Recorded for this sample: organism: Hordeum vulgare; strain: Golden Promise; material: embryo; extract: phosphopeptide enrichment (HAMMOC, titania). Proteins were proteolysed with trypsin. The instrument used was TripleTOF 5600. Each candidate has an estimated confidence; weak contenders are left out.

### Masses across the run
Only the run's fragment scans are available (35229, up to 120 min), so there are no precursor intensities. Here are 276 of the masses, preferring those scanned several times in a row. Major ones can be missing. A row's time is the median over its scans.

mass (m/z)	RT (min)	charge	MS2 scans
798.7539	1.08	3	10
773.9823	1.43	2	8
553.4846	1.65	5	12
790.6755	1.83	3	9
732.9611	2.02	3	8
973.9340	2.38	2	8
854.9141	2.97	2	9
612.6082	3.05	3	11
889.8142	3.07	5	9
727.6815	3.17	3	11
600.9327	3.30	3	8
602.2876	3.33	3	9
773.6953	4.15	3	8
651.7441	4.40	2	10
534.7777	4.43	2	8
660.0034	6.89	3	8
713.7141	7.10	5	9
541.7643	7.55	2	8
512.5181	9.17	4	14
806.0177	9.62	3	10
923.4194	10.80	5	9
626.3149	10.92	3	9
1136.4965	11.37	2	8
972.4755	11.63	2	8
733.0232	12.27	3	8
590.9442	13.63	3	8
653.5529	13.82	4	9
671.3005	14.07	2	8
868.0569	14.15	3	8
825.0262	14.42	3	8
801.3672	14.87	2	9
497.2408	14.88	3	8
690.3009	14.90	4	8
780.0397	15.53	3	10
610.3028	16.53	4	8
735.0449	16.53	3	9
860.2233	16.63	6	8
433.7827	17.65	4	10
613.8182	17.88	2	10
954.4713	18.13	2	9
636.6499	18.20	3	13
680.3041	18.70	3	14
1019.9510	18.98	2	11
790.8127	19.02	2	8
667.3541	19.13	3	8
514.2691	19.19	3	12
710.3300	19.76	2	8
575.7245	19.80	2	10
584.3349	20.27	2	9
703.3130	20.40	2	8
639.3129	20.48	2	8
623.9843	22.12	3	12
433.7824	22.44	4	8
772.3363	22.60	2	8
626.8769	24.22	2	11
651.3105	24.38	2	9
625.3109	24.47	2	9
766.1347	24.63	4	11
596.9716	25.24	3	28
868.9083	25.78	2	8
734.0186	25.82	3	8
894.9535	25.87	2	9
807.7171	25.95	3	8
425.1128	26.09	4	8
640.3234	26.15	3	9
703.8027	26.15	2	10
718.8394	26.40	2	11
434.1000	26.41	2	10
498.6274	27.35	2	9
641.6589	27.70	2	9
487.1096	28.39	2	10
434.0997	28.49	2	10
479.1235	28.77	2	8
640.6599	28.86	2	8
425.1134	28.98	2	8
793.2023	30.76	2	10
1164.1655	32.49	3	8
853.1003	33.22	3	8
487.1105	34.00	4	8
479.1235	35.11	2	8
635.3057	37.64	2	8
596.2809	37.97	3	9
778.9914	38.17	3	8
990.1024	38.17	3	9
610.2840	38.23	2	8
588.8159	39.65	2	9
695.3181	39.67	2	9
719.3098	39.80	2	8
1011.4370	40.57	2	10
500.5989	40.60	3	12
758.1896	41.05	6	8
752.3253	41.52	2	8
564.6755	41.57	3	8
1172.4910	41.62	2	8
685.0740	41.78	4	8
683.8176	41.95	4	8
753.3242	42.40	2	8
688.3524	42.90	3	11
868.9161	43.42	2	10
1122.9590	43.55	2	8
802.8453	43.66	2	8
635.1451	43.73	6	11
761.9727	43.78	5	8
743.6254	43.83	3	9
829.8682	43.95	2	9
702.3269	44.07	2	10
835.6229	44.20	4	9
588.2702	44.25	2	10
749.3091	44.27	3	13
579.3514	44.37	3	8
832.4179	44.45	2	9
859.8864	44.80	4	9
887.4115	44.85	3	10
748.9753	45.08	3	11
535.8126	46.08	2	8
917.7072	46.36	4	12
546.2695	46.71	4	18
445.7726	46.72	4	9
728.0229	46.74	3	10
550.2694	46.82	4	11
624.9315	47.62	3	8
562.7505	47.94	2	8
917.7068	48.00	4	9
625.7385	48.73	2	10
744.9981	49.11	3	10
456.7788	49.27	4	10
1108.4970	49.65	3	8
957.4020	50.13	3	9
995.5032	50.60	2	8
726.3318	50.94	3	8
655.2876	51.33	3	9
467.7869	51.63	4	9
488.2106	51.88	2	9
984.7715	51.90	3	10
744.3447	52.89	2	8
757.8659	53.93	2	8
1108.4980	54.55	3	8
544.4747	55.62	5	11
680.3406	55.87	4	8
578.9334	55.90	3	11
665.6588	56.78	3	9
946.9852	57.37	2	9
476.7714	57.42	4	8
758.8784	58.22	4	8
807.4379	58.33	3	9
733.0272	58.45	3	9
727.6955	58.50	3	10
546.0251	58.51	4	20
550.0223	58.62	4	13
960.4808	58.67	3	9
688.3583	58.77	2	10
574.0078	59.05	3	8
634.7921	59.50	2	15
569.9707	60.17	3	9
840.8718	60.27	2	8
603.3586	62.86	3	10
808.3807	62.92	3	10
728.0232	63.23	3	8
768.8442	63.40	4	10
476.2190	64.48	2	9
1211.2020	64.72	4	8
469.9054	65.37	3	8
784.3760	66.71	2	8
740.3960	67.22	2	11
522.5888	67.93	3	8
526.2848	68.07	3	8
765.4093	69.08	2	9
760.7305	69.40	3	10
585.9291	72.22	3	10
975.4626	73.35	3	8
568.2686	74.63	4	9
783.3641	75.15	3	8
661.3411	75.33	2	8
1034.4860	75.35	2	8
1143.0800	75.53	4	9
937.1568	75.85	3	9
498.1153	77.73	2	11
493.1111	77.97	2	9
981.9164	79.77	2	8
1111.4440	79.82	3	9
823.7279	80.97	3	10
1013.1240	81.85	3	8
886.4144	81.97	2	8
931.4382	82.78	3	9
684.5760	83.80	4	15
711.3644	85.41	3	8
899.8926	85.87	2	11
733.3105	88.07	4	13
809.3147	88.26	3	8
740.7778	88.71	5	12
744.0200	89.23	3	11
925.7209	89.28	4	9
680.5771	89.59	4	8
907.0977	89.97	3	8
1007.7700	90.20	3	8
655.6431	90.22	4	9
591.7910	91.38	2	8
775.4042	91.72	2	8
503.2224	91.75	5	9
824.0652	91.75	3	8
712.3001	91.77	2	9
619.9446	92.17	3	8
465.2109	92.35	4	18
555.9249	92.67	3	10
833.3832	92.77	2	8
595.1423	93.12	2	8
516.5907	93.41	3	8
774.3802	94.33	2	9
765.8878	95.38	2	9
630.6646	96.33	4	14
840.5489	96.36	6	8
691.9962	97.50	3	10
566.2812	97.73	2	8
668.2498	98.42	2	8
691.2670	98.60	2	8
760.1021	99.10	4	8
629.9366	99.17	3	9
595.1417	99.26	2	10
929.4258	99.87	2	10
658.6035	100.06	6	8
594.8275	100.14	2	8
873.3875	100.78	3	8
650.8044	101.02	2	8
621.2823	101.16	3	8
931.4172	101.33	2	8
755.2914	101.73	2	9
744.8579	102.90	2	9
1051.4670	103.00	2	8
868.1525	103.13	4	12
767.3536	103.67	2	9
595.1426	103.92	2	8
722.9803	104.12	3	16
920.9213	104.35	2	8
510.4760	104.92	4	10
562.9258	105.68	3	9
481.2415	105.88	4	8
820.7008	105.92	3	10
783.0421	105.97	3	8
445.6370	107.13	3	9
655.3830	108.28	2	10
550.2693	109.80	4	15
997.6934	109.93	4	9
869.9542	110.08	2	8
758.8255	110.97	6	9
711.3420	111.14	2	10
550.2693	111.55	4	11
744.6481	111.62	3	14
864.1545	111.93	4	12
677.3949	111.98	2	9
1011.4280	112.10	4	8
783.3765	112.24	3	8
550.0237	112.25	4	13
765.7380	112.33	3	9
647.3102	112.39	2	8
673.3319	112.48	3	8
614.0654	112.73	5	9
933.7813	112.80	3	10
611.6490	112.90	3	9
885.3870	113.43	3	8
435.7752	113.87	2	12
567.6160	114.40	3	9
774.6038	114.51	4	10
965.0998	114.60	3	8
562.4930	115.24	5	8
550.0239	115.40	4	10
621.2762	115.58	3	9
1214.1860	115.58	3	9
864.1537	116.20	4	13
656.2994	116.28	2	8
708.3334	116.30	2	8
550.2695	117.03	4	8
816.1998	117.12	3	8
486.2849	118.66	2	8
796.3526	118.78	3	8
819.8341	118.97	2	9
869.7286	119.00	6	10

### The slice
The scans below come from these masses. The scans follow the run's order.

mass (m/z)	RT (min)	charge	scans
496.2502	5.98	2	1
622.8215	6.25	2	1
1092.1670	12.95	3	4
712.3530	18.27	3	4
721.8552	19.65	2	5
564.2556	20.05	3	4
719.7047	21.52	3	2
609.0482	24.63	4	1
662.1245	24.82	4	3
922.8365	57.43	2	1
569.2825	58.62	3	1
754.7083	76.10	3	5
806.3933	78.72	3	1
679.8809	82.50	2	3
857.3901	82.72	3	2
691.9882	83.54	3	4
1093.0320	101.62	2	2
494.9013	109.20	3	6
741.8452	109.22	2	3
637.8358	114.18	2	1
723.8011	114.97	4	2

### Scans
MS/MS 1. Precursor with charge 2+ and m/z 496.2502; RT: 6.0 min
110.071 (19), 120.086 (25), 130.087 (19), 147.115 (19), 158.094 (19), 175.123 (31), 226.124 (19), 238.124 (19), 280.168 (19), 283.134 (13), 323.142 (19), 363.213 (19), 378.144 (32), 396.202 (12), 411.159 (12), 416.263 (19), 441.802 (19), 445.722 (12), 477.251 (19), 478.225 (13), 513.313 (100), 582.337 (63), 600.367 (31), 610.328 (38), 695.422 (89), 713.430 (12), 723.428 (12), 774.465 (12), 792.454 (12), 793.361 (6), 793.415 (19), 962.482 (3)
Rank 1: no confident match

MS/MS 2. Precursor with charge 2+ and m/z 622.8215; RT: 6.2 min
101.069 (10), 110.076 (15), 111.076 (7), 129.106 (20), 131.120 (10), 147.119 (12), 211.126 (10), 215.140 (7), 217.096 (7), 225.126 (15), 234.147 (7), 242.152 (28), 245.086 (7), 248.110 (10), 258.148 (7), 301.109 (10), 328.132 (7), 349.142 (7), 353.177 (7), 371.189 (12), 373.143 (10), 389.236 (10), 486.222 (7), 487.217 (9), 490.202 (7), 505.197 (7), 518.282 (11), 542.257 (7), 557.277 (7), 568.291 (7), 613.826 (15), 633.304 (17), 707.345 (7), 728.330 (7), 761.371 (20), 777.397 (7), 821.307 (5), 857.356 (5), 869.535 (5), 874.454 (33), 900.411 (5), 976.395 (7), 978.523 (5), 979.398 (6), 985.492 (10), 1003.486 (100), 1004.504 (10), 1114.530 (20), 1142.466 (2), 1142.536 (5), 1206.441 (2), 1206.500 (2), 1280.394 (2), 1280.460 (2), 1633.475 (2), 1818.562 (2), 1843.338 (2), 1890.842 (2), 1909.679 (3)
Rank 1: LQEIQDELEK
Confidence: almost certain
Assignments: 101.069 -> imm Q | 225.126 -> b(2)-NH3 | 242.152 -> b(2) | 258.148 -> y(2)-H2O | 353.177 -> b(3)-H2O | 371.189 -> b(3) | 389.236 -> y(3) | 518.282 -> y(4) | 557.277 -> y(9)-H2O++ | 613.826 -> prec-H2O++ | 633.304 -> y(5) | 761.371 -> y(6) | 874.454 -> y(7) | 985.492 -> y(8)-H2O | 1003.486 -> y(8) | 1114.530 -> y(9)-NH3

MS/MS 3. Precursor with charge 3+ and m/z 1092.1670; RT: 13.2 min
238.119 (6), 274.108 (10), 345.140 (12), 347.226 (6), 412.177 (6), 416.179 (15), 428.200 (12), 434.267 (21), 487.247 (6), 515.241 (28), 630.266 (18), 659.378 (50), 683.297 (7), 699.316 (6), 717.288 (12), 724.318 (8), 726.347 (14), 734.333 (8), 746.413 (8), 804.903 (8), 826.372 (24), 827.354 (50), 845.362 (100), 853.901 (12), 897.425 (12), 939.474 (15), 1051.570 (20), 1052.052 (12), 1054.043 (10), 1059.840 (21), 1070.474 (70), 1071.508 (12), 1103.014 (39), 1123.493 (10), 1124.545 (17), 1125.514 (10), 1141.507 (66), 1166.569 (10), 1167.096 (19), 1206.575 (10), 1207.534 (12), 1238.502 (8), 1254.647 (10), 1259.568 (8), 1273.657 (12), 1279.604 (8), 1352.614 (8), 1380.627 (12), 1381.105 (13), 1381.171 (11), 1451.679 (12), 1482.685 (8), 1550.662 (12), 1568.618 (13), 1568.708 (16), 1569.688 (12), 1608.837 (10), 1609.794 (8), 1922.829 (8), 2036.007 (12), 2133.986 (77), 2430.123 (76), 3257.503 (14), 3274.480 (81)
Rank 1: SDAAAVDSQPGAAPNESPSAVNNGQLS[Phospho]PGASTVK
Confidence: almost certain
Assignments: 274.108 -> b(3) | 345.140 -> b(4) | 347.226 -> y(3) | 416.179 -> b(5) | 434.267 -> y(4) | 487.247 -> a(6) | 515.241 -> b(6) | 630.266 -> b(7) | 659.378 -> y(7) | 726.347 -> y(14)++ | 826.372 -> y(8) | 827.354 -> b(9)-H2O | 845.362 -> b(9) | 853.901 -> y(17)++ | 897.425 -> y(18)++ | 1054.043 -> y(22)-H3PO4++ | 1070.474 -> b(12) | 1103.014 -> y(22)++ | 1123.493 -> b(13)-H2O | 1124.545 -> y(11) | 1141.507 -> b(13) | 1166.569 -> y(25)-H3PO4++ | 1206.575 -> y(25)-H2O++ | 1254.647 -> y(13)-H3PO4 | 1279.604 -> y(26)++ | 1352.614 -> b(15) | 1380.627 -> y(28)++ | 1381.171 -> y(29)-H3PO4++ | 1451.679 -> y(14) | 1550.662 -> b(17)-H2O | 1568.708 -> b(17) | 1608.837 -> y(17)-H3PO4 | 2036.007 -> y(21)-H3PO4 | 2133.986 -> y(21) | 2430.123 -> y(25) | 3274.480 -> prec

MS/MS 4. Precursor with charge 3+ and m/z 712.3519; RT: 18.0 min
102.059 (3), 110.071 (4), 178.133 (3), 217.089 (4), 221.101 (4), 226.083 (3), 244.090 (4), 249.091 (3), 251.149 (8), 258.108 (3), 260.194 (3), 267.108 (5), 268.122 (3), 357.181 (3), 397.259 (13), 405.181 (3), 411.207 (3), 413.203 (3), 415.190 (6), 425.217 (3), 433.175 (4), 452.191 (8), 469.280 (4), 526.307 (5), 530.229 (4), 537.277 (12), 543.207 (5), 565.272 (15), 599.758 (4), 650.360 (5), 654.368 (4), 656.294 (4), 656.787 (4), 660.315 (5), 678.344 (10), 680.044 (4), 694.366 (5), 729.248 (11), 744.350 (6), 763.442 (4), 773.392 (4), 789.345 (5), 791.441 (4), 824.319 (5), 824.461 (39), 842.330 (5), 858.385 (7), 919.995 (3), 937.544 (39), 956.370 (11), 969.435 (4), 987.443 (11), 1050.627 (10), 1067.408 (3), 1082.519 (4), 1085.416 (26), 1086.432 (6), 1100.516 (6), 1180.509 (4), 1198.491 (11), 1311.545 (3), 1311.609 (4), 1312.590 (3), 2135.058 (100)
Rank 1: TPS[Phospho]FSELNEILLGQEHLK
Confidence: about even
Not ruled out: T[Phospho]PSFSELNEILLGQEHLK - about even; TPSFS[Phospho]ELNEILLGQEHLK - less likely
Assignments (first sequence): 110.071 -> imm H | 226.083 -> NE-H2O internal | 244.090 -> NE internal | 251.149 -> HL internal | 258.108 -> QE internal | 260.194 -> y(2) | 267.108 -> EH internal | 397.259 -> y(3) | 415.190 -> b(4)-H3PO4 | 452.191 -> GQEH internal | 469.280 -> y(8)++ | 526.307 -> y(4) | 654.368 -> y(5) | 729.248 -> b(6) | 744.350 -> b(7)-H3PO4 | 824.319 -> b(7)-H2O | 824.461 -> y(7) | 842.330 -> b(7) | 858.385 -> b(8)-H3PO4 | 919.995 -> y(16)-H3PO4++ | 937.544 -> y(8) | 956.370 -> b(8) | 987.443 -> b(9)-H3PO4 | 1050.627 -> y(9) | 1067.408 -> b(9)-H2O | 1085.416 -> b(9) | 1100.516 -> b(10)-H3PO4 | 1180.509 -> b(10)-H2O | 1198.491 -> b(10) | 1311.609 -> b(11)

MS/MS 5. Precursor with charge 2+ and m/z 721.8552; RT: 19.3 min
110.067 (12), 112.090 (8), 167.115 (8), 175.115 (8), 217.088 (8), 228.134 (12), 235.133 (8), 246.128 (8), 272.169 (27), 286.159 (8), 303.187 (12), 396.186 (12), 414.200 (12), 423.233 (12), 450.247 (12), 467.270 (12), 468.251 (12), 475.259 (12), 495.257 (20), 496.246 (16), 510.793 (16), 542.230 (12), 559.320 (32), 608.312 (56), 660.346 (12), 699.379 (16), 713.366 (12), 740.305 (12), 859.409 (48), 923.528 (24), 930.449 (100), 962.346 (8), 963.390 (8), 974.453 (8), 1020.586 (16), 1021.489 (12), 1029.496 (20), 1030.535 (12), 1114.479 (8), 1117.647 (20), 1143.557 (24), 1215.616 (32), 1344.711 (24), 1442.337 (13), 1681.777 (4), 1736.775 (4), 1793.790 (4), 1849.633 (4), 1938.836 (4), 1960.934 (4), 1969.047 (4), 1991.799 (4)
Rank 1: EGLNVAC[Carbamidomethyl]ENALPR
Confidence: almost certain
Assignments: 272.169 -> y(2) | 396.186 -> b(4)-H2O | 414.200 -> b(4) | 495.257 -> b(5)-H2O | 496.246 -> b(5)-NH3 | 699.379 -> y(6) | 859.409 -> y(7) | 930.449 -> y(8) | 1029.496 -> y(9) | 1143.557 -> y(10)

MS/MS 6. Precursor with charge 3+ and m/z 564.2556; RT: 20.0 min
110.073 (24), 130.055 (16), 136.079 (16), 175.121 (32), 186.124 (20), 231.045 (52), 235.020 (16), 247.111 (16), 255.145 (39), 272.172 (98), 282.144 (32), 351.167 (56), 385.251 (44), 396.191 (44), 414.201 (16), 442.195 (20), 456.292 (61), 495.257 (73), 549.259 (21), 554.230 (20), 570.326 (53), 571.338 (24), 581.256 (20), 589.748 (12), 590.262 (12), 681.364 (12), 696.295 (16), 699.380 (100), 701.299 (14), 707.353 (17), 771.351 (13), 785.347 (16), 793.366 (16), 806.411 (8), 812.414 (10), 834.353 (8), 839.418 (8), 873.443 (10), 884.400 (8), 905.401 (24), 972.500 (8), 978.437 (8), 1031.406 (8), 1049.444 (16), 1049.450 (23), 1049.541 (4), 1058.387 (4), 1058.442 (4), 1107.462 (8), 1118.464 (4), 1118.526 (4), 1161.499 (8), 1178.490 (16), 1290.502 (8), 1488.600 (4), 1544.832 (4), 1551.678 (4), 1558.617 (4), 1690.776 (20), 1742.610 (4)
Compared with scan 5, the neutral mass is about 248.05 Da heavier. Shared peaks include that scan's b(4), y(2) and y(6). Shifted by that mass: scan 5's y(7) to 1107.462, y(8) to 1178.490.
Rank 1: EGLNVAC[Glutathione]ENALPR
Confidence: highly likely
Assignments: 175.121 -> y(1) | 255.145 -> y(2)-NH3 | 272.172 -> y(2) | 282.144 -> b(3)-H2O | 385.251 -> y(3) | 396.191 -> b(4)-H2O | 414.201 -> b(4) | 456.292 -> y(4) | 495.257 -> b(5)-H2O | 554.230 -> y(7)++ | 570.326 -> y(5) | 589.748 -> y(8)++ | 681.364 -> y(6)-H2O | 696.295 -> y(10)++ | 699.380 -> y(6) | 1107.462 -> y(7) | 1178.490 -> y(8)

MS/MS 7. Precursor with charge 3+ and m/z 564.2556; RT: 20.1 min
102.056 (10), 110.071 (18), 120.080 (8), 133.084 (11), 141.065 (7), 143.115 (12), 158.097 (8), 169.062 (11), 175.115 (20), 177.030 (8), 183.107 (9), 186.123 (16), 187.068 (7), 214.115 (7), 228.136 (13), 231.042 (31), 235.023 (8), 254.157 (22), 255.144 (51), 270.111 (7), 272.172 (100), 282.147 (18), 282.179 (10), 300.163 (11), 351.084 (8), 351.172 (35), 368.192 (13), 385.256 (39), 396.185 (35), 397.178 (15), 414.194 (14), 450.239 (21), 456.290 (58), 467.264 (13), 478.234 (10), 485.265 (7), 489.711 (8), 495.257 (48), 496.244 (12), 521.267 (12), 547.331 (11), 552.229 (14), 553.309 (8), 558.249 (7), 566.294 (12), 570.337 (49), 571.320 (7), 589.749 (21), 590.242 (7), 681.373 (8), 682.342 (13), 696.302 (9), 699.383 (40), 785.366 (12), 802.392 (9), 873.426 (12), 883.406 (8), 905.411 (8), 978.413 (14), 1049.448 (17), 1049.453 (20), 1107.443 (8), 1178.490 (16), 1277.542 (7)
The same precursor as scan 6 and at about the same time. The peaks in common include that scan's y(3), y(4), y(5), y(6), y(7), y(8), y(8)++ and y(10)++.
Rank 1: EGLNVAC[Glutathione]ENALPR
Confidence: highly likely
Assignments: 102.056 -> a(1) | 169.062 -> b(2)-H2O | 187.068 -> b(2) | 255.144 -> y(2)-NH3 | 272.172 -> y(2) | 282.147 -> b(3)-H2O | 282.179 -> ALP internal | 385.256 -> y(3) | 396.185 -> b(4)-H2O | 397.178 -> b(4)-NH3 | 414.194 -> b(4) | 456.290 -> y(4) | 495.257 -> b(5)-H2O | 496.244 -> b(5)-NH3 | 553.309 -> y(5)-NH3 | 558.249 -> prec-H2O+++ | 566.294 -> b(6)-H2O | 570.337 -> y(5) | 589.749 -> y(8)++ | 681.373 -> y(6)-H2O | 682.342 -> y(6)-NH3 | 696.302 -> y(10)++ | 699.383 -> y(6) | 1107.443 -> y(7) | 1178.490 -> y(8) | 1277.542 -> y(9)

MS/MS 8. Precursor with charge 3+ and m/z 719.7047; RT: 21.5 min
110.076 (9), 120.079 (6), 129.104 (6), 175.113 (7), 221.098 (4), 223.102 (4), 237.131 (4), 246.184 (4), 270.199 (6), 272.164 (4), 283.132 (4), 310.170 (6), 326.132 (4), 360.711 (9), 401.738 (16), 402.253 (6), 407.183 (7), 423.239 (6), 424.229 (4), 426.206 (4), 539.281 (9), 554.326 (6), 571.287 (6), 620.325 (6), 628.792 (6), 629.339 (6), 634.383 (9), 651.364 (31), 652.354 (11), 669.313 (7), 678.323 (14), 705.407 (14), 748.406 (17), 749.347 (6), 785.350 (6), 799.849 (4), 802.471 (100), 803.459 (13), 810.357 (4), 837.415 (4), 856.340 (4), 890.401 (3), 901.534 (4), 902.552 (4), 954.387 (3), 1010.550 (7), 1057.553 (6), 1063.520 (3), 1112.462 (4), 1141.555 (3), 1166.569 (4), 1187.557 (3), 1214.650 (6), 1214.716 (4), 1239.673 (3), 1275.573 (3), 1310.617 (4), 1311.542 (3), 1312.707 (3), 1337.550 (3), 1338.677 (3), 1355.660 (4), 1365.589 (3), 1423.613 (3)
Rank 1: RLPSQS[Phospho]PPPDTVPASTSLVK
Confidence: highly likely
Assignments: 129.104 -> y(1)-H2O | 246.184 -> y(2) | 401.738 -> y(8)++ | 423.239 -> b(8)-H3PO4++ | 628.792 -> b(11)++ | 629.339 -> b(12)-H3PO4++ | 634.383 -> y(6) | 651.364 -> b(6)-H3PO4 | 669.313 -> b(12)-H2O++ | 678.323 -> b(12)++ | 705.407 -> y(7) | 748.406 -> b(7)-H3PO4 | 749.347 -> b(6) | 802.471 -> y(8) | 901.534 -> y(9) | 1057.553 -> b(10)-H3PO4 | 1214.650 -> y(12) | 1355.660 -> b(12)

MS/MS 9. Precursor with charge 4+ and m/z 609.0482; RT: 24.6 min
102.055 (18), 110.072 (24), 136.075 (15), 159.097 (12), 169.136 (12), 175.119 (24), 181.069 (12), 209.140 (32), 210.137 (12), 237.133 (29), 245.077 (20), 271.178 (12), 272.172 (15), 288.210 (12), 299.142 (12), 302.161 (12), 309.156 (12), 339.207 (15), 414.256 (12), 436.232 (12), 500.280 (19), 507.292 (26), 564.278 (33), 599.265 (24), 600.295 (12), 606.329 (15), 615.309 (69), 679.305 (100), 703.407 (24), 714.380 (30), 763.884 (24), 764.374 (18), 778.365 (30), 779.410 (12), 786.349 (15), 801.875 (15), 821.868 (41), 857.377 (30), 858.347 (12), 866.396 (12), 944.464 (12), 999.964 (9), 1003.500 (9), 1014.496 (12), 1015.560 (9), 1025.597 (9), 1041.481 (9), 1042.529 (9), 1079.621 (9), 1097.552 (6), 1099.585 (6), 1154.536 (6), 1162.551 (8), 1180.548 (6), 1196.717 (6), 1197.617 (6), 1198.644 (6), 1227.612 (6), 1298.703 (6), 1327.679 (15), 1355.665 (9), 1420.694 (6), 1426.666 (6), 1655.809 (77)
Rank 1: NIVSNSY[Phospho]LVSAINTVVDVAC[Carbamidomethyl]SK
Confidence: less likely
Not ruled out: NIVSNSYLVS[Phospho]AINTVVDVAC[Carbamidomethyl]SK - less likely
Assignments (first sequence): 136.075 -> imm Y | 564.278 -> y(5) | 615.309 -> b(6) | 679.305 -> y(6) | 778.365 -> y(7) | 779.410 -> y(15)-H2O++ | 858.347 -> b(7) | 944.464 -> y(17)-H2O++ | 1655.809 -> b(15)

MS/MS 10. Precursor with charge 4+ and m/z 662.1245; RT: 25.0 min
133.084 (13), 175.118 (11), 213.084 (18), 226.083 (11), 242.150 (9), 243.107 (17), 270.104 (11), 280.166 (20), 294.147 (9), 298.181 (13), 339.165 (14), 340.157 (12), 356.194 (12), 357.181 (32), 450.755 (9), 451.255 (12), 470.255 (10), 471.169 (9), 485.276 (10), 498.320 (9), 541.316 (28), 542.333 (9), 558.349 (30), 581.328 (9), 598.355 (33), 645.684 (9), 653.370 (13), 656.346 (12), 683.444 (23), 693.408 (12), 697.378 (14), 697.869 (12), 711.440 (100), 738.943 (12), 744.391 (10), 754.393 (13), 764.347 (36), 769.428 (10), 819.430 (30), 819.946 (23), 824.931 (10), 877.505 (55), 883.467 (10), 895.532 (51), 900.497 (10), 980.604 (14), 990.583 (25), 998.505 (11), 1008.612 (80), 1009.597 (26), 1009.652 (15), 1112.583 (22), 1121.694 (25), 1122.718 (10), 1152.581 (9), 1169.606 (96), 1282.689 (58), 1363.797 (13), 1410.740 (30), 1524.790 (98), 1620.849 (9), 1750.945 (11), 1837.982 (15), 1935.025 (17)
Rank 1: KLQDLLPSIINQLGPDNLDNLRR
Confidence: almost certain
Assignments: 175.118 -> y(1) | 242.150 -> LQ internal | 243.107 -> NQ internal | 356.194 -> INQ internal | 450.755 -> y(7)++ | 485.276 -> b(4) | 541.316 -> y(4)-NH3 | 558.349 -> y(4) | 581.328 -> b(5)-NH3 | 598.355 -> b(5) | 645.684 -> y(17)+++ | 656.346 -> y(5)-NH3 | 683.444 -> a(6) | 711.440 -> b(6) | 738.943 -> b(13)++ | 754.393 -> y(13)-NH3++ | 769.428 -> y(6)-NH3 | 819.430 -> y(14)++ | 877.505 -> b(8)-H2O | 883.467 -> y(7)-NH3 | 895.532 -> b(8) | 900.497 -> y(7) | 998.505 -> y(8)-NH3 | 1008.612 -> b(9) | 1112.583 -> y(9) | 1121.694 -> b(10) | 1152.581 -> y(10)-NH3 | 1169.606 -> y(10) | 1282.689 -> y(11) | 1363.797 -> b(12) | 1410.740 -> y(12) | 1524.790 -> y(13) | 1620.849 -> y(14)-NH3 | 1750.945 -> y(15) | 1837.982 -> y(16) | 1935.025 -> y(17)

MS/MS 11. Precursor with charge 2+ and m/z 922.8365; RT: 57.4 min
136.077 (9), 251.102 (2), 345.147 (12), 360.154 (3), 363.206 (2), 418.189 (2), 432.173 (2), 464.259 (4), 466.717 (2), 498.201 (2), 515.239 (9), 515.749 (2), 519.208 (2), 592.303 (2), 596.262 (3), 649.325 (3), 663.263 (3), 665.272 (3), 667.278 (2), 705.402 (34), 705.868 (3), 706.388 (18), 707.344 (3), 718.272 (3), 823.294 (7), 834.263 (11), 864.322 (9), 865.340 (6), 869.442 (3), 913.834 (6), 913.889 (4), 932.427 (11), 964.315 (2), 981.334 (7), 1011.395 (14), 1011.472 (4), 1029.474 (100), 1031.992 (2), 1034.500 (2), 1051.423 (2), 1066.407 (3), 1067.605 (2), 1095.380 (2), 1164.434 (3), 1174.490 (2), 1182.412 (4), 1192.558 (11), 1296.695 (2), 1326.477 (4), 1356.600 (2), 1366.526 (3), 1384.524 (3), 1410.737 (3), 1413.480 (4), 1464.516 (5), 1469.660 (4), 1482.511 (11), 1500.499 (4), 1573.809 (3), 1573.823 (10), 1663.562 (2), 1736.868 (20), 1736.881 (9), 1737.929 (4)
Rank 1: NTGSSSGY[Phospho]FGGSGSSSYY
Confidence: highly likely
Not ruled out: NTGSSS[Phospho]GYFGGSGSSSYY - less likely; NTGSS[Phospho]SGYFGGSGSSSYY - less likely
Assignments (first sequence): 136.077 -> imm Y | 345.147 -> y(2) | 360.154 -> b(4) | 432.173 -> y(3) | 519.208 -> y(4) | 663.263 -> y(6) | 834.263 -> b(8) | 864.322 -> y(9) | 913.834 -> prec-H2O++ | 964.315 -> b(9)-NH3 | 981.334 -> b(9) | 1011.395 -> y(10) | 1095.380 -> b(11) | 1182.412 -> b(12) | 1326.477 -> b(14) | 1413.480 -> b(15) | 1482.511 -> b(16)-H2O | 1500.499 -> b(16) | 1663.562 -> b(17)

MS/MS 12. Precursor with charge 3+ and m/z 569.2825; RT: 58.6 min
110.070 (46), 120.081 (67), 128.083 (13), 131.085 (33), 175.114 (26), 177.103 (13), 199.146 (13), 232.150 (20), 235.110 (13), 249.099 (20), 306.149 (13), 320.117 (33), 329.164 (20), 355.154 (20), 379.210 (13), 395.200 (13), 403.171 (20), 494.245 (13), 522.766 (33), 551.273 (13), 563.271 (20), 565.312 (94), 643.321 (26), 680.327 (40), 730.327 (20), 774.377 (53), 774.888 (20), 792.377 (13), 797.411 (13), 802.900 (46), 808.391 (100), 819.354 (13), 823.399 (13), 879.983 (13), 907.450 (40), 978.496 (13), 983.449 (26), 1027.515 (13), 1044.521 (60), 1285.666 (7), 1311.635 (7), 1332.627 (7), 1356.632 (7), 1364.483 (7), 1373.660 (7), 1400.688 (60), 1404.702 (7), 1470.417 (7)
Rank 1: TGFDLQHVQDGLYGR
Confidence: almost certain
Assignments: 110.070 -> imm H | 120.081 -> imm F | 306.149 -> b(3) | 379.210 -> LQH internal | 395.200 -> y(3) | 522.766 -> y(9)++ | 563.271 -> prec-H2O+++ | 565.312 -> y(5) | 680.327 -> y(6) | 774.377 -> y(13)++ | 802.900 -> y(14)++ | 808.391 -> y(7) | 907.450 -> y(8) | 1027.515 -> y(9)-NH3 | 1044.521 -> y(9) | 1285.666 -> y(11) | 1311.635 -> b(12) | 1400.688 -> y(12)

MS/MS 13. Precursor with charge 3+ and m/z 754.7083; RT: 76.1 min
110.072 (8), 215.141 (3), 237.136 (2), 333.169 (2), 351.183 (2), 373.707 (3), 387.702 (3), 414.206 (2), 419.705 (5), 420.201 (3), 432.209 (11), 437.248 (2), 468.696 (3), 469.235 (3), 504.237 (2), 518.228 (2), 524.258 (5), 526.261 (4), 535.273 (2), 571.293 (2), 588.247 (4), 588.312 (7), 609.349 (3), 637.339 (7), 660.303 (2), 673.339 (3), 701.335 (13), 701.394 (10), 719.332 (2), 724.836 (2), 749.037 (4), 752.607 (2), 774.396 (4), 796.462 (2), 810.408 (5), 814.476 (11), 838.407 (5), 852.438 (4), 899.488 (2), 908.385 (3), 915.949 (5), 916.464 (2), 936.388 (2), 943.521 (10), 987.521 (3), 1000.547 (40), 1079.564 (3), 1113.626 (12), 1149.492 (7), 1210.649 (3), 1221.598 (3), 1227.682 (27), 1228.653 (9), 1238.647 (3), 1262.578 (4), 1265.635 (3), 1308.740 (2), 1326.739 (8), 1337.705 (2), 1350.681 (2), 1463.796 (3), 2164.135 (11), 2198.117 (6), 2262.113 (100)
Rank 1: TM[Oxidation]RNS[Phospho]LHVNLGEILRPGGTT
Confidence: more likely than not
Not ruled out: T[Phospho]M[Oxidation]RNSLHVNLGEILRPGGTT - less likely
Assignments (first sequence): 110.072 -> imm H | 237.136 -> HV internal | 414.206 -> y(5)-H2O | 419.705 -> b(7)-H3PO4++ | 432.209 -> y(5) | 468.696 -> b(7)++ | 469.235 -> b(8)-H3PO4++ | 518.228 -> b(8)++ | 526.261 -> b(9)-H3PO4++ | 571.293 -> y(6)-NH3 | 588.247 -> b(5)-H3PO4 | 588.312 -> y(6) | 660.303 -> b(11)++ | 701.335 -> b(6)-H3PO4 | 701.394 -> y(7) | 749.037 -> prec-NH3+++ | 796.462 -> y(8)-H2O | 814.476 -> y(8) | 838.407 -> b(7)-H3PO4 | 908.385 -> a(7) | 915.949 -> b(15)++ | 936.388 -> b(7) | 943.521 -> y(9) | 1000.547 -> y(10) | 1113.626 -> y(11) | 1149.492 -> b(9) | 1210.649 -> y(12)-NH3 | 1221.598 -> b(11)-H3PO4 | 1227.682 -> y(12) | 1262.578 -> b(10) | 1308.740 -> y(13)-H2O | 1326.739 -> y(13) | 1350.681 -> b(12)-H3PO4 | 1463.796 -> y(14) | 2262.113 -> prec

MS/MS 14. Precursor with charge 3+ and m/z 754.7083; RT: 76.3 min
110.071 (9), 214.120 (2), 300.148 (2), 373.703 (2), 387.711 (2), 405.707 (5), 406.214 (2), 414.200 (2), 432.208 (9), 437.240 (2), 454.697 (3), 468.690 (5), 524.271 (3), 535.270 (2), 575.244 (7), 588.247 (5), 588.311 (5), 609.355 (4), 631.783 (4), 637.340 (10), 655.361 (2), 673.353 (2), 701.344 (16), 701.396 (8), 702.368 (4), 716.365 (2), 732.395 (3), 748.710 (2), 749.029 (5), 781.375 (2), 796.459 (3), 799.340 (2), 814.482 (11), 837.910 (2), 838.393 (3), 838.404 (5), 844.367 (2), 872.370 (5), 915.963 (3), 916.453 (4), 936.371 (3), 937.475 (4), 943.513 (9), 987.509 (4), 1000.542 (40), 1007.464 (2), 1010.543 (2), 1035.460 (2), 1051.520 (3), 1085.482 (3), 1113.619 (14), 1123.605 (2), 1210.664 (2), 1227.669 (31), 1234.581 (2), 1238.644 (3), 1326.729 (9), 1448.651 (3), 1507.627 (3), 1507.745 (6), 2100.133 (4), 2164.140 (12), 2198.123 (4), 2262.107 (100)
Rank 1: TM[Oxidation]RNS[Phospho]LHVNLGEILRPGGTT
Confidence: more likely than not
Not ruled out: T[Phospho]M[Oxidation]RNSLHVNLGEILRPGGTT - less likely
Assignments (first sequence): 110.071 -> imm H | 214.120 -> VN internal | 414.200 -> y(5)-H2O | 432.208 -> y(5) | 468.690 -> b(7)++ | 575.244 -> b(9)++ | 588.247 -> b(5)-H3PO4 | 588.311 -> y(6) | 631.783 -> b(10)++ | 655.361 -> y(13)-NH3++ | 701.344 -> b(6)-H3PO4 | 701.396 -> y(7) | 732.395 -> y(14)++ | 748.710 -> prec-H2O+++ | 749.029 -> prec-NH3+++ | 781.375 -> b(13)++ | 796.459 -> y(8)-H2O | 814.482 -> y(8) | 837.910 -> b(14)++ | 838.404 -> b(7)-H3PO4 | 915.963 -> b(15)++ | 936.371 -> b(7) | 937.475 -> b(8)-H3PO4 | 943.513 -> y(9) | 1000.542 -> y(10) | 1035.460 -> b(8) | 1051.520 -> b(9)-H3PO4 | 1085.482 -> b(9)-CH4SO | 1113.619 -> y(11) | 1210.664 -> y(12)-NH3 | 1227.669 -> y(12) | 1326.729 -> y(13) | 1448.651 -> b(12) | 2262.107 -> prec

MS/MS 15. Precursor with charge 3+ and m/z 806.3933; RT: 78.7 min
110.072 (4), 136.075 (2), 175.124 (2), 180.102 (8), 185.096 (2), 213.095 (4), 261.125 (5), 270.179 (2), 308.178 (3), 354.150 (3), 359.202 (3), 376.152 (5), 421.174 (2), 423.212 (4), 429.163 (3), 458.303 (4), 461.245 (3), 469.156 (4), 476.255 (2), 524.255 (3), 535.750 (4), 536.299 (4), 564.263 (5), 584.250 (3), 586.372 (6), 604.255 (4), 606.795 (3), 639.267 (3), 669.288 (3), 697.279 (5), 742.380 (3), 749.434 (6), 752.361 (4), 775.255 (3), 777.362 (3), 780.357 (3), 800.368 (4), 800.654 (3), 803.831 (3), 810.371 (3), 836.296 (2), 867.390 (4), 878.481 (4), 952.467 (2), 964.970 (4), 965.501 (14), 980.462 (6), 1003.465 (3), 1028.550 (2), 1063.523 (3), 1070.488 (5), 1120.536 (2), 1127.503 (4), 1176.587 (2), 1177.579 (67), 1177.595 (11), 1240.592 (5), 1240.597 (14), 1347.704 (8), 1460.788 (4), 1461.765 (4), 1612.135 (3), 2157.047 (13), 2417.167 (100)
Rank 1: LM[Oxidation]DIDSEHLGIPDSEYQAIVR
Confidence: almost certain
Assignments: 110.072 -> imm H | 136.075 -> imm Y | 261.125 -> b(2) | 376.152 -> b(3) | 421.174 -> EYQ internal | 429.163 -> PDSE internal | 458.303 -> y(4) | 535.750 -> b(9)++ | 564.263 -> b(10)++ | 586.372 -> y(5) | 604.255 -> b(5) | 749.434 -> y(6) | 878.481 -> y(7) | 964.970 -> y(17)++ | 965.501 -> y(8) | 1063.523 -> y(9)-NH3 | 1070.488 -> b(9) | 1127.503 -> b(10) | 1176.587 -> b(11)-CH4SO | 1177.579 -> y(10) | 1240.592 -> b(11) | 1347.704 -> y(12) | 1460.788 -> y(13) | 2157.047 -> y(19) | 2417.167 -> prec

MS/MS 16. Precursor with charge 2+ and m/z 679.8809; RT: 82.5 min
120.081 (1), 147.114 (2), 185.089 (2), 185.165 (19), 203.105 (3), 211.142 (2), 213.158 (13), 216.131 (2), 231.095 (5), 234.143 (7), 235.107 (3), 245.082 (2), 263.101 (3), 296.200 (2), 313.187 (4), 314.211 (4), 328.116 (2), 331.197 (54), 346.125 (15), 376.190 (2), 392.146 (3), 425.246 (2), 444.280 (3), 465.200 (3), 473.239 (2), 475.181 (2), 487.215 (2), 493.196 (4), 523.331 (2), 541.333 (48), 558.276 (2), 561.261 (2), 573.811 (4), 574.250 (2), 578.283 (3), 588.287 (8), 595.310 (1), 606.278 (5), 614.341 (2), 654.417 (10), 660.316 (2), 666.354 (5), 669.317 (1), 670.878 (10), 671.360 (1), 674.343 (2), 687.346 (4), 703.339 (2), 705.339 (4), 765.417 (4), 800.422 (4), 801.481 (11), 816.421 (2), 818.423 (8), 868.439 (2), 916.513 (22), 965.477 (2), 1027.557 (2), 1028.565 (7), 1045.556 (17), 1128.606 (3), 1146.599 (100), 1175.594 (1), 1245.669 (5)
Rank 1: IVTEDFLPLPSK
Confidence: almost certain
Assignments: 120.081 -> imm F | 147.114 -> y(1) | 185.165 -> a(2) | 211.142 -> LP internal | 213.158 -> b(2) | 216.131 -> y(2)-H2O | 231.095 -> TE internal | 234.143 -> y(2) | 235.107 -> DF-CO internal | 263.101 -> DF internal | 296.200 -> b(3)-H2O | 313.187 -> y(3)-H2O | 314.211 -> b(3) | 328.116 -> TED-H2O internal | 331.197 -> y(3) | 346.125 -> TED internal | 392.146 -> EDF internal | 425.246 -> b(4)-H2O | 444.280 -> y(4) | 473.239 -> DFLP internal | 493.196 -> TEDF internal | 523.331 -> y(5)-H2O | 541.333 -> y(5) | 558.276 -> b(5) | 573.811 -> y(10)++ | 614.341 -> y(11)-H2O++ | 654.417 -> y(6) | 670.878 -> prec-H2O++ | 671.360 -> prec-NH3++ | 705.339 -> b(6) | 800.422 -> b(7)-H2O | 801.481 -> y(7) | 818.423 -> b(7) | 916.513 -> y(8) | 1027.557 -> y(9)-H2O | 1028.565 -> b(9) | 1045.556 -> y(9) | 1128.606 -> y(10)-H2O | 1146.599 -> y(10) | 1245.669 -> y(11)

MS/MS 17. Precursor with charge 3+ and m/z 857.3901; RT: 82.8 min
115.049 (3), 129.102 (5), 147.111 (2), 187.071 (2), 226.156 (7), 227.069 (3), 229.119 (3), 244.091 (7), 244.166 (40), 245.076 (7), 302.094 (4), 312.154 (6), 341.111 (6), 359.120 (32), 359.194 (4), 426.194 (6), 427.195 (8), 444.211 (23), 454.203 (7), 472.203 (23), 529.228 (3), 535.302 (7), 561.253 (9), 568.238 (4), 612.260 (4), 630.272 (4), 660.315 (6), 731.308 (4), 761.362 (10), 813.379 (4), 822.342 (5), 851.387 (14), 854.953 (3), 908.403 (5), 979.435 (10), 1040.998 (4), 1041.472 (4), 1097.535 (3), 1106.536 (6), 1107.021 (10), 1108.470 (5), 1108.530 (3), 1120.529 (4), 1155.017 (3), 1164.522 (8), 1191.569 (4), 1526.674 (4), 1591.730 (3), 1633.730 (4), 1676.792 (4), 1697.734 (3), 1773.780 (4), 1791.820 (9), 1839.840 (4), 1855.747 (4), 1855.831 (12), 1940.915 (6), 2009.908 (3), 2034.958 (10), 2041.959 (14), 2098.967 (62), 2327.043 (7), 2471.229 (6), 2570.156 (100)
Rank 1: GGEDIGTTDVVRDFEAM[Oxidation]TVSDDPK
Confidence: almost certain
Assignments: 115.049 -> b(2) | 129.102 -> y(1)-H2O | 147.111 -> y(1) | 187.071 -> GE internal | 226.156 -> y(2)-H2O | 229.119 -> DI internal | 244.091 -> b(3) | 244.166 -> y(2) | 245.076 -> ED internal | 341.111 -> b(4)-H2O | 359.120 -> b(4) | 359.194 -> y(3) | 444.211 -> a(5) | 472.203 -> b(5) | 529.228 -> b(6) | 561.253 -> y(5) | 612.260 -> b(7)-H2O | 630.272 -> b(7) | 660.315 -> y(6) | 731.308 -> b(8) | 761.362 -> y(7) | 813.379 -> y(14)++ | 851.387 -> prec-H2O+++ | 908.403 -> y(8) | 979.435 -> y(9) | 1040.998 -> y(19)-H2O++ | 1041.472 -> y(19)-NH3++ | 1097.535 -> y(20)-H2O++ | 1106.536 -> y(20)++ | 1108.470 -> y(10) | 1155.017 -> b(22)-H2O++ | 1526.674 -> y(13) | 1591.730 -> b(15) | 1791.820 -> b(17)-H2O | 1839.840 -> y(16) | 1940.915 -> y(17) | 2009.908 -> b(19) | 2034.958 -> y(19)-CH4SO | 2041.959 -> y(18) | 2098.967 -> y(19) | 2327.043 -> b(22) | 2570.156 -> prec

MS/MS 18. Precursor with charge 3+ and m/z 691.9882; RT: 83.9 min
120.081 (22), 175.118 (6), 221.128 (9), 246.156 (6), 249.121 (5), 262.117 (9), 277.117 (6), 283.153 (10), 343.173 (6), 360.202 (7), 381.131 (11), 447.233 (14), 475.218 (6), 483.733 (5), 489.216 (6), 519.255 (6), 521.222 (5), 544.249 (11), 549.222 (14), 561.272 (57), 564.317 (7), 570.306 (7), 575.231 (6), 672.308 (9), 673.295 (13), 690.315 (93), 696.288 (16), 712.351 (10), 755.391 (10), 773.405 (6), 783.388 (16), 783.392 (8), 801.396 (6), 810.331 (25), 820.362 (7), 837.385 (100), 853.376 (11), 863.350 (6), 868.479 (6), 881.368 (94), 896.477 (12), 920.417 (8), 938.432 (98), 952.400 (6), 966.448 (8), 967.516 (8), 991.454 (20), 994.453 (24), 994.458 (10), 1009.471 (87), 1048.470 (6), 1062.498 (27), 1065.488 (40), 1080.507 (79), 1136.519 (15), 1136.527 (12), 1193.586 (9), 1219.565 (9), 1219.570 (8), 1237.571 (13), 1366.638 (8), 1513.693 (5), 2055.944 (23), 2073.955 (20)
Rank 1: GRS[Phospho]PAFNALAATFENSNAR
Confidence: almost certain
Assignments: 120.081 -> imm F | 175.118 -> y(1) | 221.128 -> TF-CO internal | 246.156 -> y(2) | 249.121 -> TF internal | 262.117 -> FN internal | 277.117 -> FE internal | 283.153 -> b(3)-H3PO4 | 343.173 -> y(3)-NH3 | 360.202 -> y(3) | 381.131 -> b(3) | 447.233 -> y(4) | 489.216 -> b(9)-NH3++ | 521.222 -> a(5) | 544.249 -> y(5)-NH3 | 549.222 -> b(5) | 561.272 -> y(5) | 570.306 -> b(12)-H3PO4++ | 672.308 -> y(6)-H2O | 673.295 -> y(6)-NH3 | 690.315 -> y(6) | 696.288 -> b(6) | 712.351 -> b(7)-H3PO4 | 783.388 -> b(8)-H3PO4 | 810.331 -> b(7) | 820.362 -> y(7)-NH3 | 837.385 -> y(7) | 853.376 -> a(8) | 863.350 -> b(8)-H2O | 881.368 -> b(8) | 896.477 -> b(9)-H3PO4 | 920.417 -> y(8)-H2O | 938.432 -> y(8) | 967.516 -> b(10)-H3PO4 | 991.454 -> y(9)-H2O | 994.453 -> b(9) | 1009.471 -> y(9) | 1048.470 -> b(10)-NH3 | 1062.498 -> y(10)-H2O | 1065.488 -> b(10) | 1080.507 -> y(10) | 1136.527 -> b(11) | 1193.586 -> y(11) | 1219.565 -> b(12)-H2O | 1237.571 -> b(12) | 1366.638 -> b(13)-H2O | 1513.693 -> b(14) | 2073.955 -> prec

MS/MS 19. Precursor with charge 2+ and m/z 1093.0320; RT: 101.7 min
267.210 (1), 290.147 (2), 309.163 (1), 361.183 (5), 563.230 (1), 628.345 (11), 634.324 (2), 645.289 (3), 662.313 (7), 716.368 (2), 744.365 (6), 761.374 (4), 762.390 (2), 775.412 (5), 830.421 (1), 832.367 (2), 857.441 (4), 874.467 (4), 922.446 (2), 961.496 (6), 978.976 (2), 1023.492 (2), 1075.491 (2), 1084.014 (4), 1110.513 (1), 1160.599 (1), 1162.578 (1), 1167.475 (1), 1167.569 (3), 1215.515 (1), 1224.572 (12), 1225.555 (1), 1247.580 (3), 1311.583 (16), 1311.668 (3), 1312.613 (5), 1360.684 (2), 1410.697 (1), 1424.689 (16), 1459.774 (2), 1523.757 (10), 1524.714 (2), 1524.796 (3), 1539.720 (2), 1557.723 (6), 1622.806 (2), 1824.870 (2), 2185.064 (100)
Rank 1: DLYGNVVLSGGSTM[Oxidation]FPGIADR
Confidence: almost certain
Assignments: 290.147 -> y(2) | 361.183 -> y(3) | 628.345 -> y(6) | 634.324 -> a(6) | 645.289 -> b(6)-NH3 | 662.313 -> b(6) | 744.365 -> b(7)-NH3 | 761.374 -> b(7) | 762.390 -> y(15)++ | 775.412 -> y(7) | 857.441 -> b(8)-NH3 | 874.467 -> b(8) | 922.446 -> y(8) | 961.496 -> b(9) | 978.976 -> y(19)++ | 1023.492 -> y(9) | 1084.014 -> prec-H2O++ | 1110.513 -> y(10) | 1162.578 -> b(12) | 1167.569 -> y(11) | 1224.572 -> y(12) | 1311.583 -> y(13) | 1360.684 -> y(14)-CH4SO | 1424.689 -> y(14) | 1523.757 -> y(15) | 1539.720 -> b(15)-H2O | 1557.723 -> b(15) | 1622.806 -> y(16) | 1824.870 -> b(18) | 2185.064 -> prec

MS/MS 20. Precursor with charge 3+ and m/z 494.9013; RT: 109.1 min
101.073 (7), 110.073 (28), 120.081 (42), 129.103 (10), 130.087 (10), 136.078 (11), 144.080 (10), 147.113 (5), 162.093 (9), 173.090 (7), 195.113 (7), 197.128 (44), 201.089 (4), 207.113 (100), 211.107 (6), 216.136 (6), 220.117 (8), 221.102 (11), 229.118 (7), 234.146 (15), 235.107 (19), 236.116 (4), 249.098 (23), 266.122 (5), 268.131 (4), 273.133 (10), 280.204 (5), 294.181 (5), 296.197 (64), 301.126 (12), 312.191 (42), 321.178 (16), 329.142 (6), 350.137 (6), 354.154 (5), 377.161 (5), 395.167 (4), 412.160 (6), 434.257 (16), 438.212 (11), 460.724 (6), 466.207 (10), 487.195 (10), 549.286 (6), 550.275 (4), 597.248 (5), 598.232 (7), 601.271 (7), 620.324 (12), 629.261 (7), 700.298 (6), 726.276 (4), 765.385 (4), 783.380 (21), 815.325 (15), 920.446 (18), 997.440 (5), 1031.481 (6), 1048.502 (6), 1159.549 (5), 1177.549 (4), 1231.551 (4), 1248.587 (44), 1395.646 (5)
Rank 1: SFAEQHYADLSSK
Confidence: almost certain
Assignments: 110.073 -> imm H | 120.081 -> imm F | 129.103 -> y(1)-H2O | 130.087 -> y(1)-NH3 | 136.078 -> imm Y | 147.113 -> y(1) | 173.090 -> AE-CO internal | 201.089 -> AE internal | 207.113 -> a(2) | 216.136 -> y(2)-H2O | 229.118 -> DL internal | 234.146 -> y(2) | 235.107 -> b(2) | 266.122 -> QH internal | 273.133 -> HY-CO internal | 301.126 -> HY internal | 321.178 -> y(3) | 329.142 -> AEQ internal | 395.167 -> EQH internal | 434.257 -> y(4) | 460.724 -> y(8)++ | 466.207 -> AEQH internal | 487.195 -> HYAD internal | 549.286 -> y(5) | 620.324 -> y(6) | 700.298 -> b(6) | 765.385 -> y(7)-H2O | 783.380 -> y(7) | 920.446 -> y(8) | 1031.481 -> y(9)-NH3 | 1048.502 -> y(9) | 1159.549 -> y(10)-H2O | 1177.549 -> y(10) | 1231.551 -> b(11)-H2O | 1248.587 -> y(11) | 1395.646 -> y(12)

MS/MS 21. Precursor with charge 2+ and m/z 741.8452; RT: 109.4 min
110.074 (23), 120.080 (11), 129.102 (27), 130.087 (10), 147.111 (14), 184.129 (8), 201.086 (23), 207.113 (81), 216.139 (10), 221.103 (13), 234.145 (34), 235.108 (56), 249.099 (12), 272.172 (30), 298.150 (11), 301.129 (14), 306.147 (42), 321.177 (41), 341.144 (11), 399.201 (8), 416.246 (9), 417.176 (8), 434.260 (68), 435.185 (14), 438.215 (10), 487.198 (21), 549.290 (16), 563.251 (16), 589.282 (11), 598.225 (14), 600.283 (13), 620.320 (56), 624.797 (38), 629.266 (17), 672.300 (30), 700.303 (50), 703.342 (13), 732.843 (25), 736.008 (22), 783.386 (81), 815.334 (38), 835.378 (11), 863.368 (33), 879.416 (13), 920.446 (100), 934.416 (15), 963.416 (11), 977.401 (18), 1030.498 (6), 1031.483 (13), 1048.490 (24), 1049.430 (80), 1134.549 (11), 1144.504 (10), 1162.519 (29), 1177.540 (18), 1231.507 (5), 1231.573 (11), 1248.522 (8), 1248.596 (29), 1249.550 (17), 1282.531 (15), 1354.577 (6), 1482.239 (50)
The same neutral mass as scan 20, in a different charge state and at about the same time. Recurring here: scan 20's y(4), y(5), y(6), y(7), y(8), y(9), y(10) and y(11).
Rank 1: SFAEQHYADLSSK
Confidence: almost certain
Assignments: 110.074 -> imm H | 120.080 -> imm F | 129.102 -> y(1)-H2O | 130.087 -> y(1)-NH3 | 147.111 -> y(1) | 201.086 -> AE internal | 207.113 -> a(2) | 234.145 -> y(2) | 235.108 -> b(2) | 301.129 -> HY internal | 306.147 -> b(3) | 321.177 -> y(3) | 416.246 -> y(4)-H2O | 417.176 -> b(4)-H2O | 434.260 -> y(4) | 435.185 -> b(4) | 487.198 -> HYAD internal | 549.290 -> y(5) | 563.251 -> b(5) | 589.282 -> y(10)++ | 620.320 -> y(6) | 624.797 -> y(11)++ | 700.303 -> b(6) | 732.843 -> prec-H2O++ | 783.386 -> y(7) | 835.378 -> a(7) | 863.368 -> b(7) | 920.446 -> y(8) | 934.416 -> b(8) | 1030.498 -> y(9)-H2O | 1031.483 -> y(9)-NH3 | 1048.490 -> y(9) | 1049.430 -> b(9) | 1144.504 -> b(10)-H2O | 1162.519 -> b(10) | 1177.540 -> y(10) | 1231.573 -> y(11)-NH3 | 1248.596 -> y(11) | 1249.550 -> b(11)

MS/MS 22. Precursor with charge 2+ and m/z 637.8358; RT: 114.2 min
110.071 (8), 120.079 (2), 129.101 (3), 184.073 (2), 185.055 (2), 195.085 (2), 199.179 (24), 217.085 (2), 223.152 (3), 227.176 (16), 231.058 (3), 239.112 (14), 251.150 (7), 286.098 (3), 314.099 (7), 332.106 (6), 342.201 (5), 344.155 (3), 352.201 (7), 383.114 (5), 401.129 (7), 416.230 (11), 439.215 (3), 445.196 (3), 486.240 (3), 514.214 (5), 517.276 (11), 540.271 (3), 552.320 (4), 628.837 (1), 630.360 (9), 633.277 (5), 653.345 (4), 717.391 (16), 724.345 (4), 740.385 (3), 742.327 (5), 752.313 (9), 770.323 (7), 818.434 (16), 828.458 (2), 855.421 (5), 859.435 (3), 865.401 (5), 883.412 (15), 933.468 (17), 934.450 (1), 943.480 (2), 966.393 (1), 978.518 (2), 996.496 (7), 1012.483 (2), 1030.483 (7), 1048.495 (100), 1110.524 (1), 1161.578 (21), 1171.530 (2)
Rank 1: LLDDTSITHLF
Confidence: almost certain
Assignments: 110.071 -> imm H | 120.079 -> imm F | 199.179 -> a(2) | 227.176 -> b(2) | 239.112 -> TH internal | 251.150 -> HL internal | 314.099 -> DDT-H2O internal | 332.106 -> DDT internal | 342.201 -> b(3) | 352.201 -> ITH internal | 416.230 -> y(3) | 439.215 -> b(4)-H2O | 445.196 -> LDDT internal | 517.276 -> y(4) | 540.271 -> b(5)-H2O | 630.360 -> y(5) | 717.391 -> y(6) | 740.385 -> b(7)-H2O | 818.434 -> y(7) | 859.435 -> b(8) | 933.468 -> y(8) | 996.496 -> b(9) | 1030.483 -> y(9)-H2O | 1048.495 -> y(9) | 1161.578 -> y(10)

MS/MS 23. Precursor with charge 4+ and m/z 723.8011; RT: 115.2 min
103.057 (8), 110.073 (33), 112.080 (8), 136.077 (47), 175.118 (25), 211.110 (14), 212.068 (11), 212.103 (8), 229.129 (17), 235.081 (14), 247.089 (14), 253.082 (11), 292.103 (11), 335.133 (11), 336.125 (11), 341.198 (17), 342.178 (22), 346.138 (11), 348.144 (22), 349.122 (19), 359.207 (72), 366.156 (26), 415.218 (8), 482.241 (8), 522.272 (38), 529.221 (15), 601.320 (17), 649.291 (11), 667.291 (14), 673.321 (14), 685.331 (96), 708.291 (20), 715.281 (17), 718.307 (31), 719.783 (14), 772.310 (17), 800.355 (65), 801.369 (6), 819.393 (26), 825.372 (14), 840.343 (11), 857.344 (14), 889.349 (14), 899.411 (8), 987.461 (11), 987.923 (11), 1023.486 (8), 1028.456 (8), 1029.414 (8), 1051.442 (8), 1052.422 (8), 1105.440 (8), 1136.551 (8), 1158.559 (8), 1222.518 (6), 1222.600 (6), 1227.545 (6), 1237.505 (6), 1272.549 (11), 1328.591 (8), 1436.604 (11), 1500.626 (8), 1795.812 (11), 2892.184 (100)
Rank 1: NNHYDGAM[Oxidation]NFM[Oxidation]HRDEEVDYYPSR
Confidence: almost certain
Assignments: 110.073 -> imm H | 136.077 -> imm Y | 175.118 -> y(1) | 212.068 -> b(2)-NH3 | 341.198 -> y(3)-H2O | 342.178 -> y(3)-NH3 | 348.144 -> b(3)-H2O | 349.122 -> b(3)-NH3 | 359.207 -> y(3) | 366.156 -> b(3) | 522.272 -> y(4) | 529.221 -> b(4) | 685.331 -> y(5) | 772.310 -> b(7) | 800.355 -> y(6) | 1028.456 -> y(8) | 1052.422 -> y(16)-NH3++ | 1272.549 -> y(10) | 1795.812 -> y(14)-CH4SO | 2892.184 -> prec

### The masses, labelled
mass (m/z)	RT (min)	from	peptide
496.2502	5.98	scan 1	unassigned
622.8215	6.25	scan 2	LQEIQDELEK
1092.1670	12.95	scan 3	SDAAAVDSQPGAAPNESPSAVNNGQLS[Phospho]PGASTVK
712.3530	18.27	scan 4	TPS[Phospho]FSELNEILLGQEHLK (site uncertain)
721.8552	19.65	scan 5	EGLNVAC[Carbamidomethyl]ENALPR
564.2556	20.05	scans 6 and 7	EGLNVAC[Glutathione]ENALPR
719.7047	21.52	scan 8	RLPSQS[Phospho]PPPDTVPASTSLVK
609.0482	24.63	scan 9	NIVSNSY[Phospho]LVSAINTVVDVAC[Carbamidomethyl]SK (only a guess)
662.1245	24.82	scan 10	KLQDLLPSIINQLGPDNLDNLRR
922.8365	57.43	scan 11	NTGSSSGY[Phospho]FGGSGSSSYY (site uncertain)
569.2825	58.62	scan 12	TGFDLQHVQDGLYGR
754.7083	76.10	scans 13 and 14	TM[Oxidation]RNS[Phospho]LHVNLGEILRPGGTT (site uncertain)
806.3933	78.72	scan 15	LM[Oxidation]DIDSEHLGIPDSEYQAIVR
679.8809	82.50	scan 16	IVTEDFLPLPSK
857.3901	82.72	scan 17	GGEDIGTTDVVRDFEAM[Oxidation]TVSDDPK
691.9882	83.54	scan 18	GRS[Phospho]PAFNALAATFENSNAR
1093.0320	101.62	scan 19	DLYGNVVLSGGSTM[Oxidation]FPGIADR
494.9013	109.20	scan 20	SFAEQHYADLSSK
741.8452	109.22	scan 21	SFAEQHYADLSSK
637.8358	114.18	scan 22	LLDDTSITHLF
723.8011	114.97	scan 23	NNHYDGAM[Oxidation]NFM[Oxidation]HRDEEVDYYPSR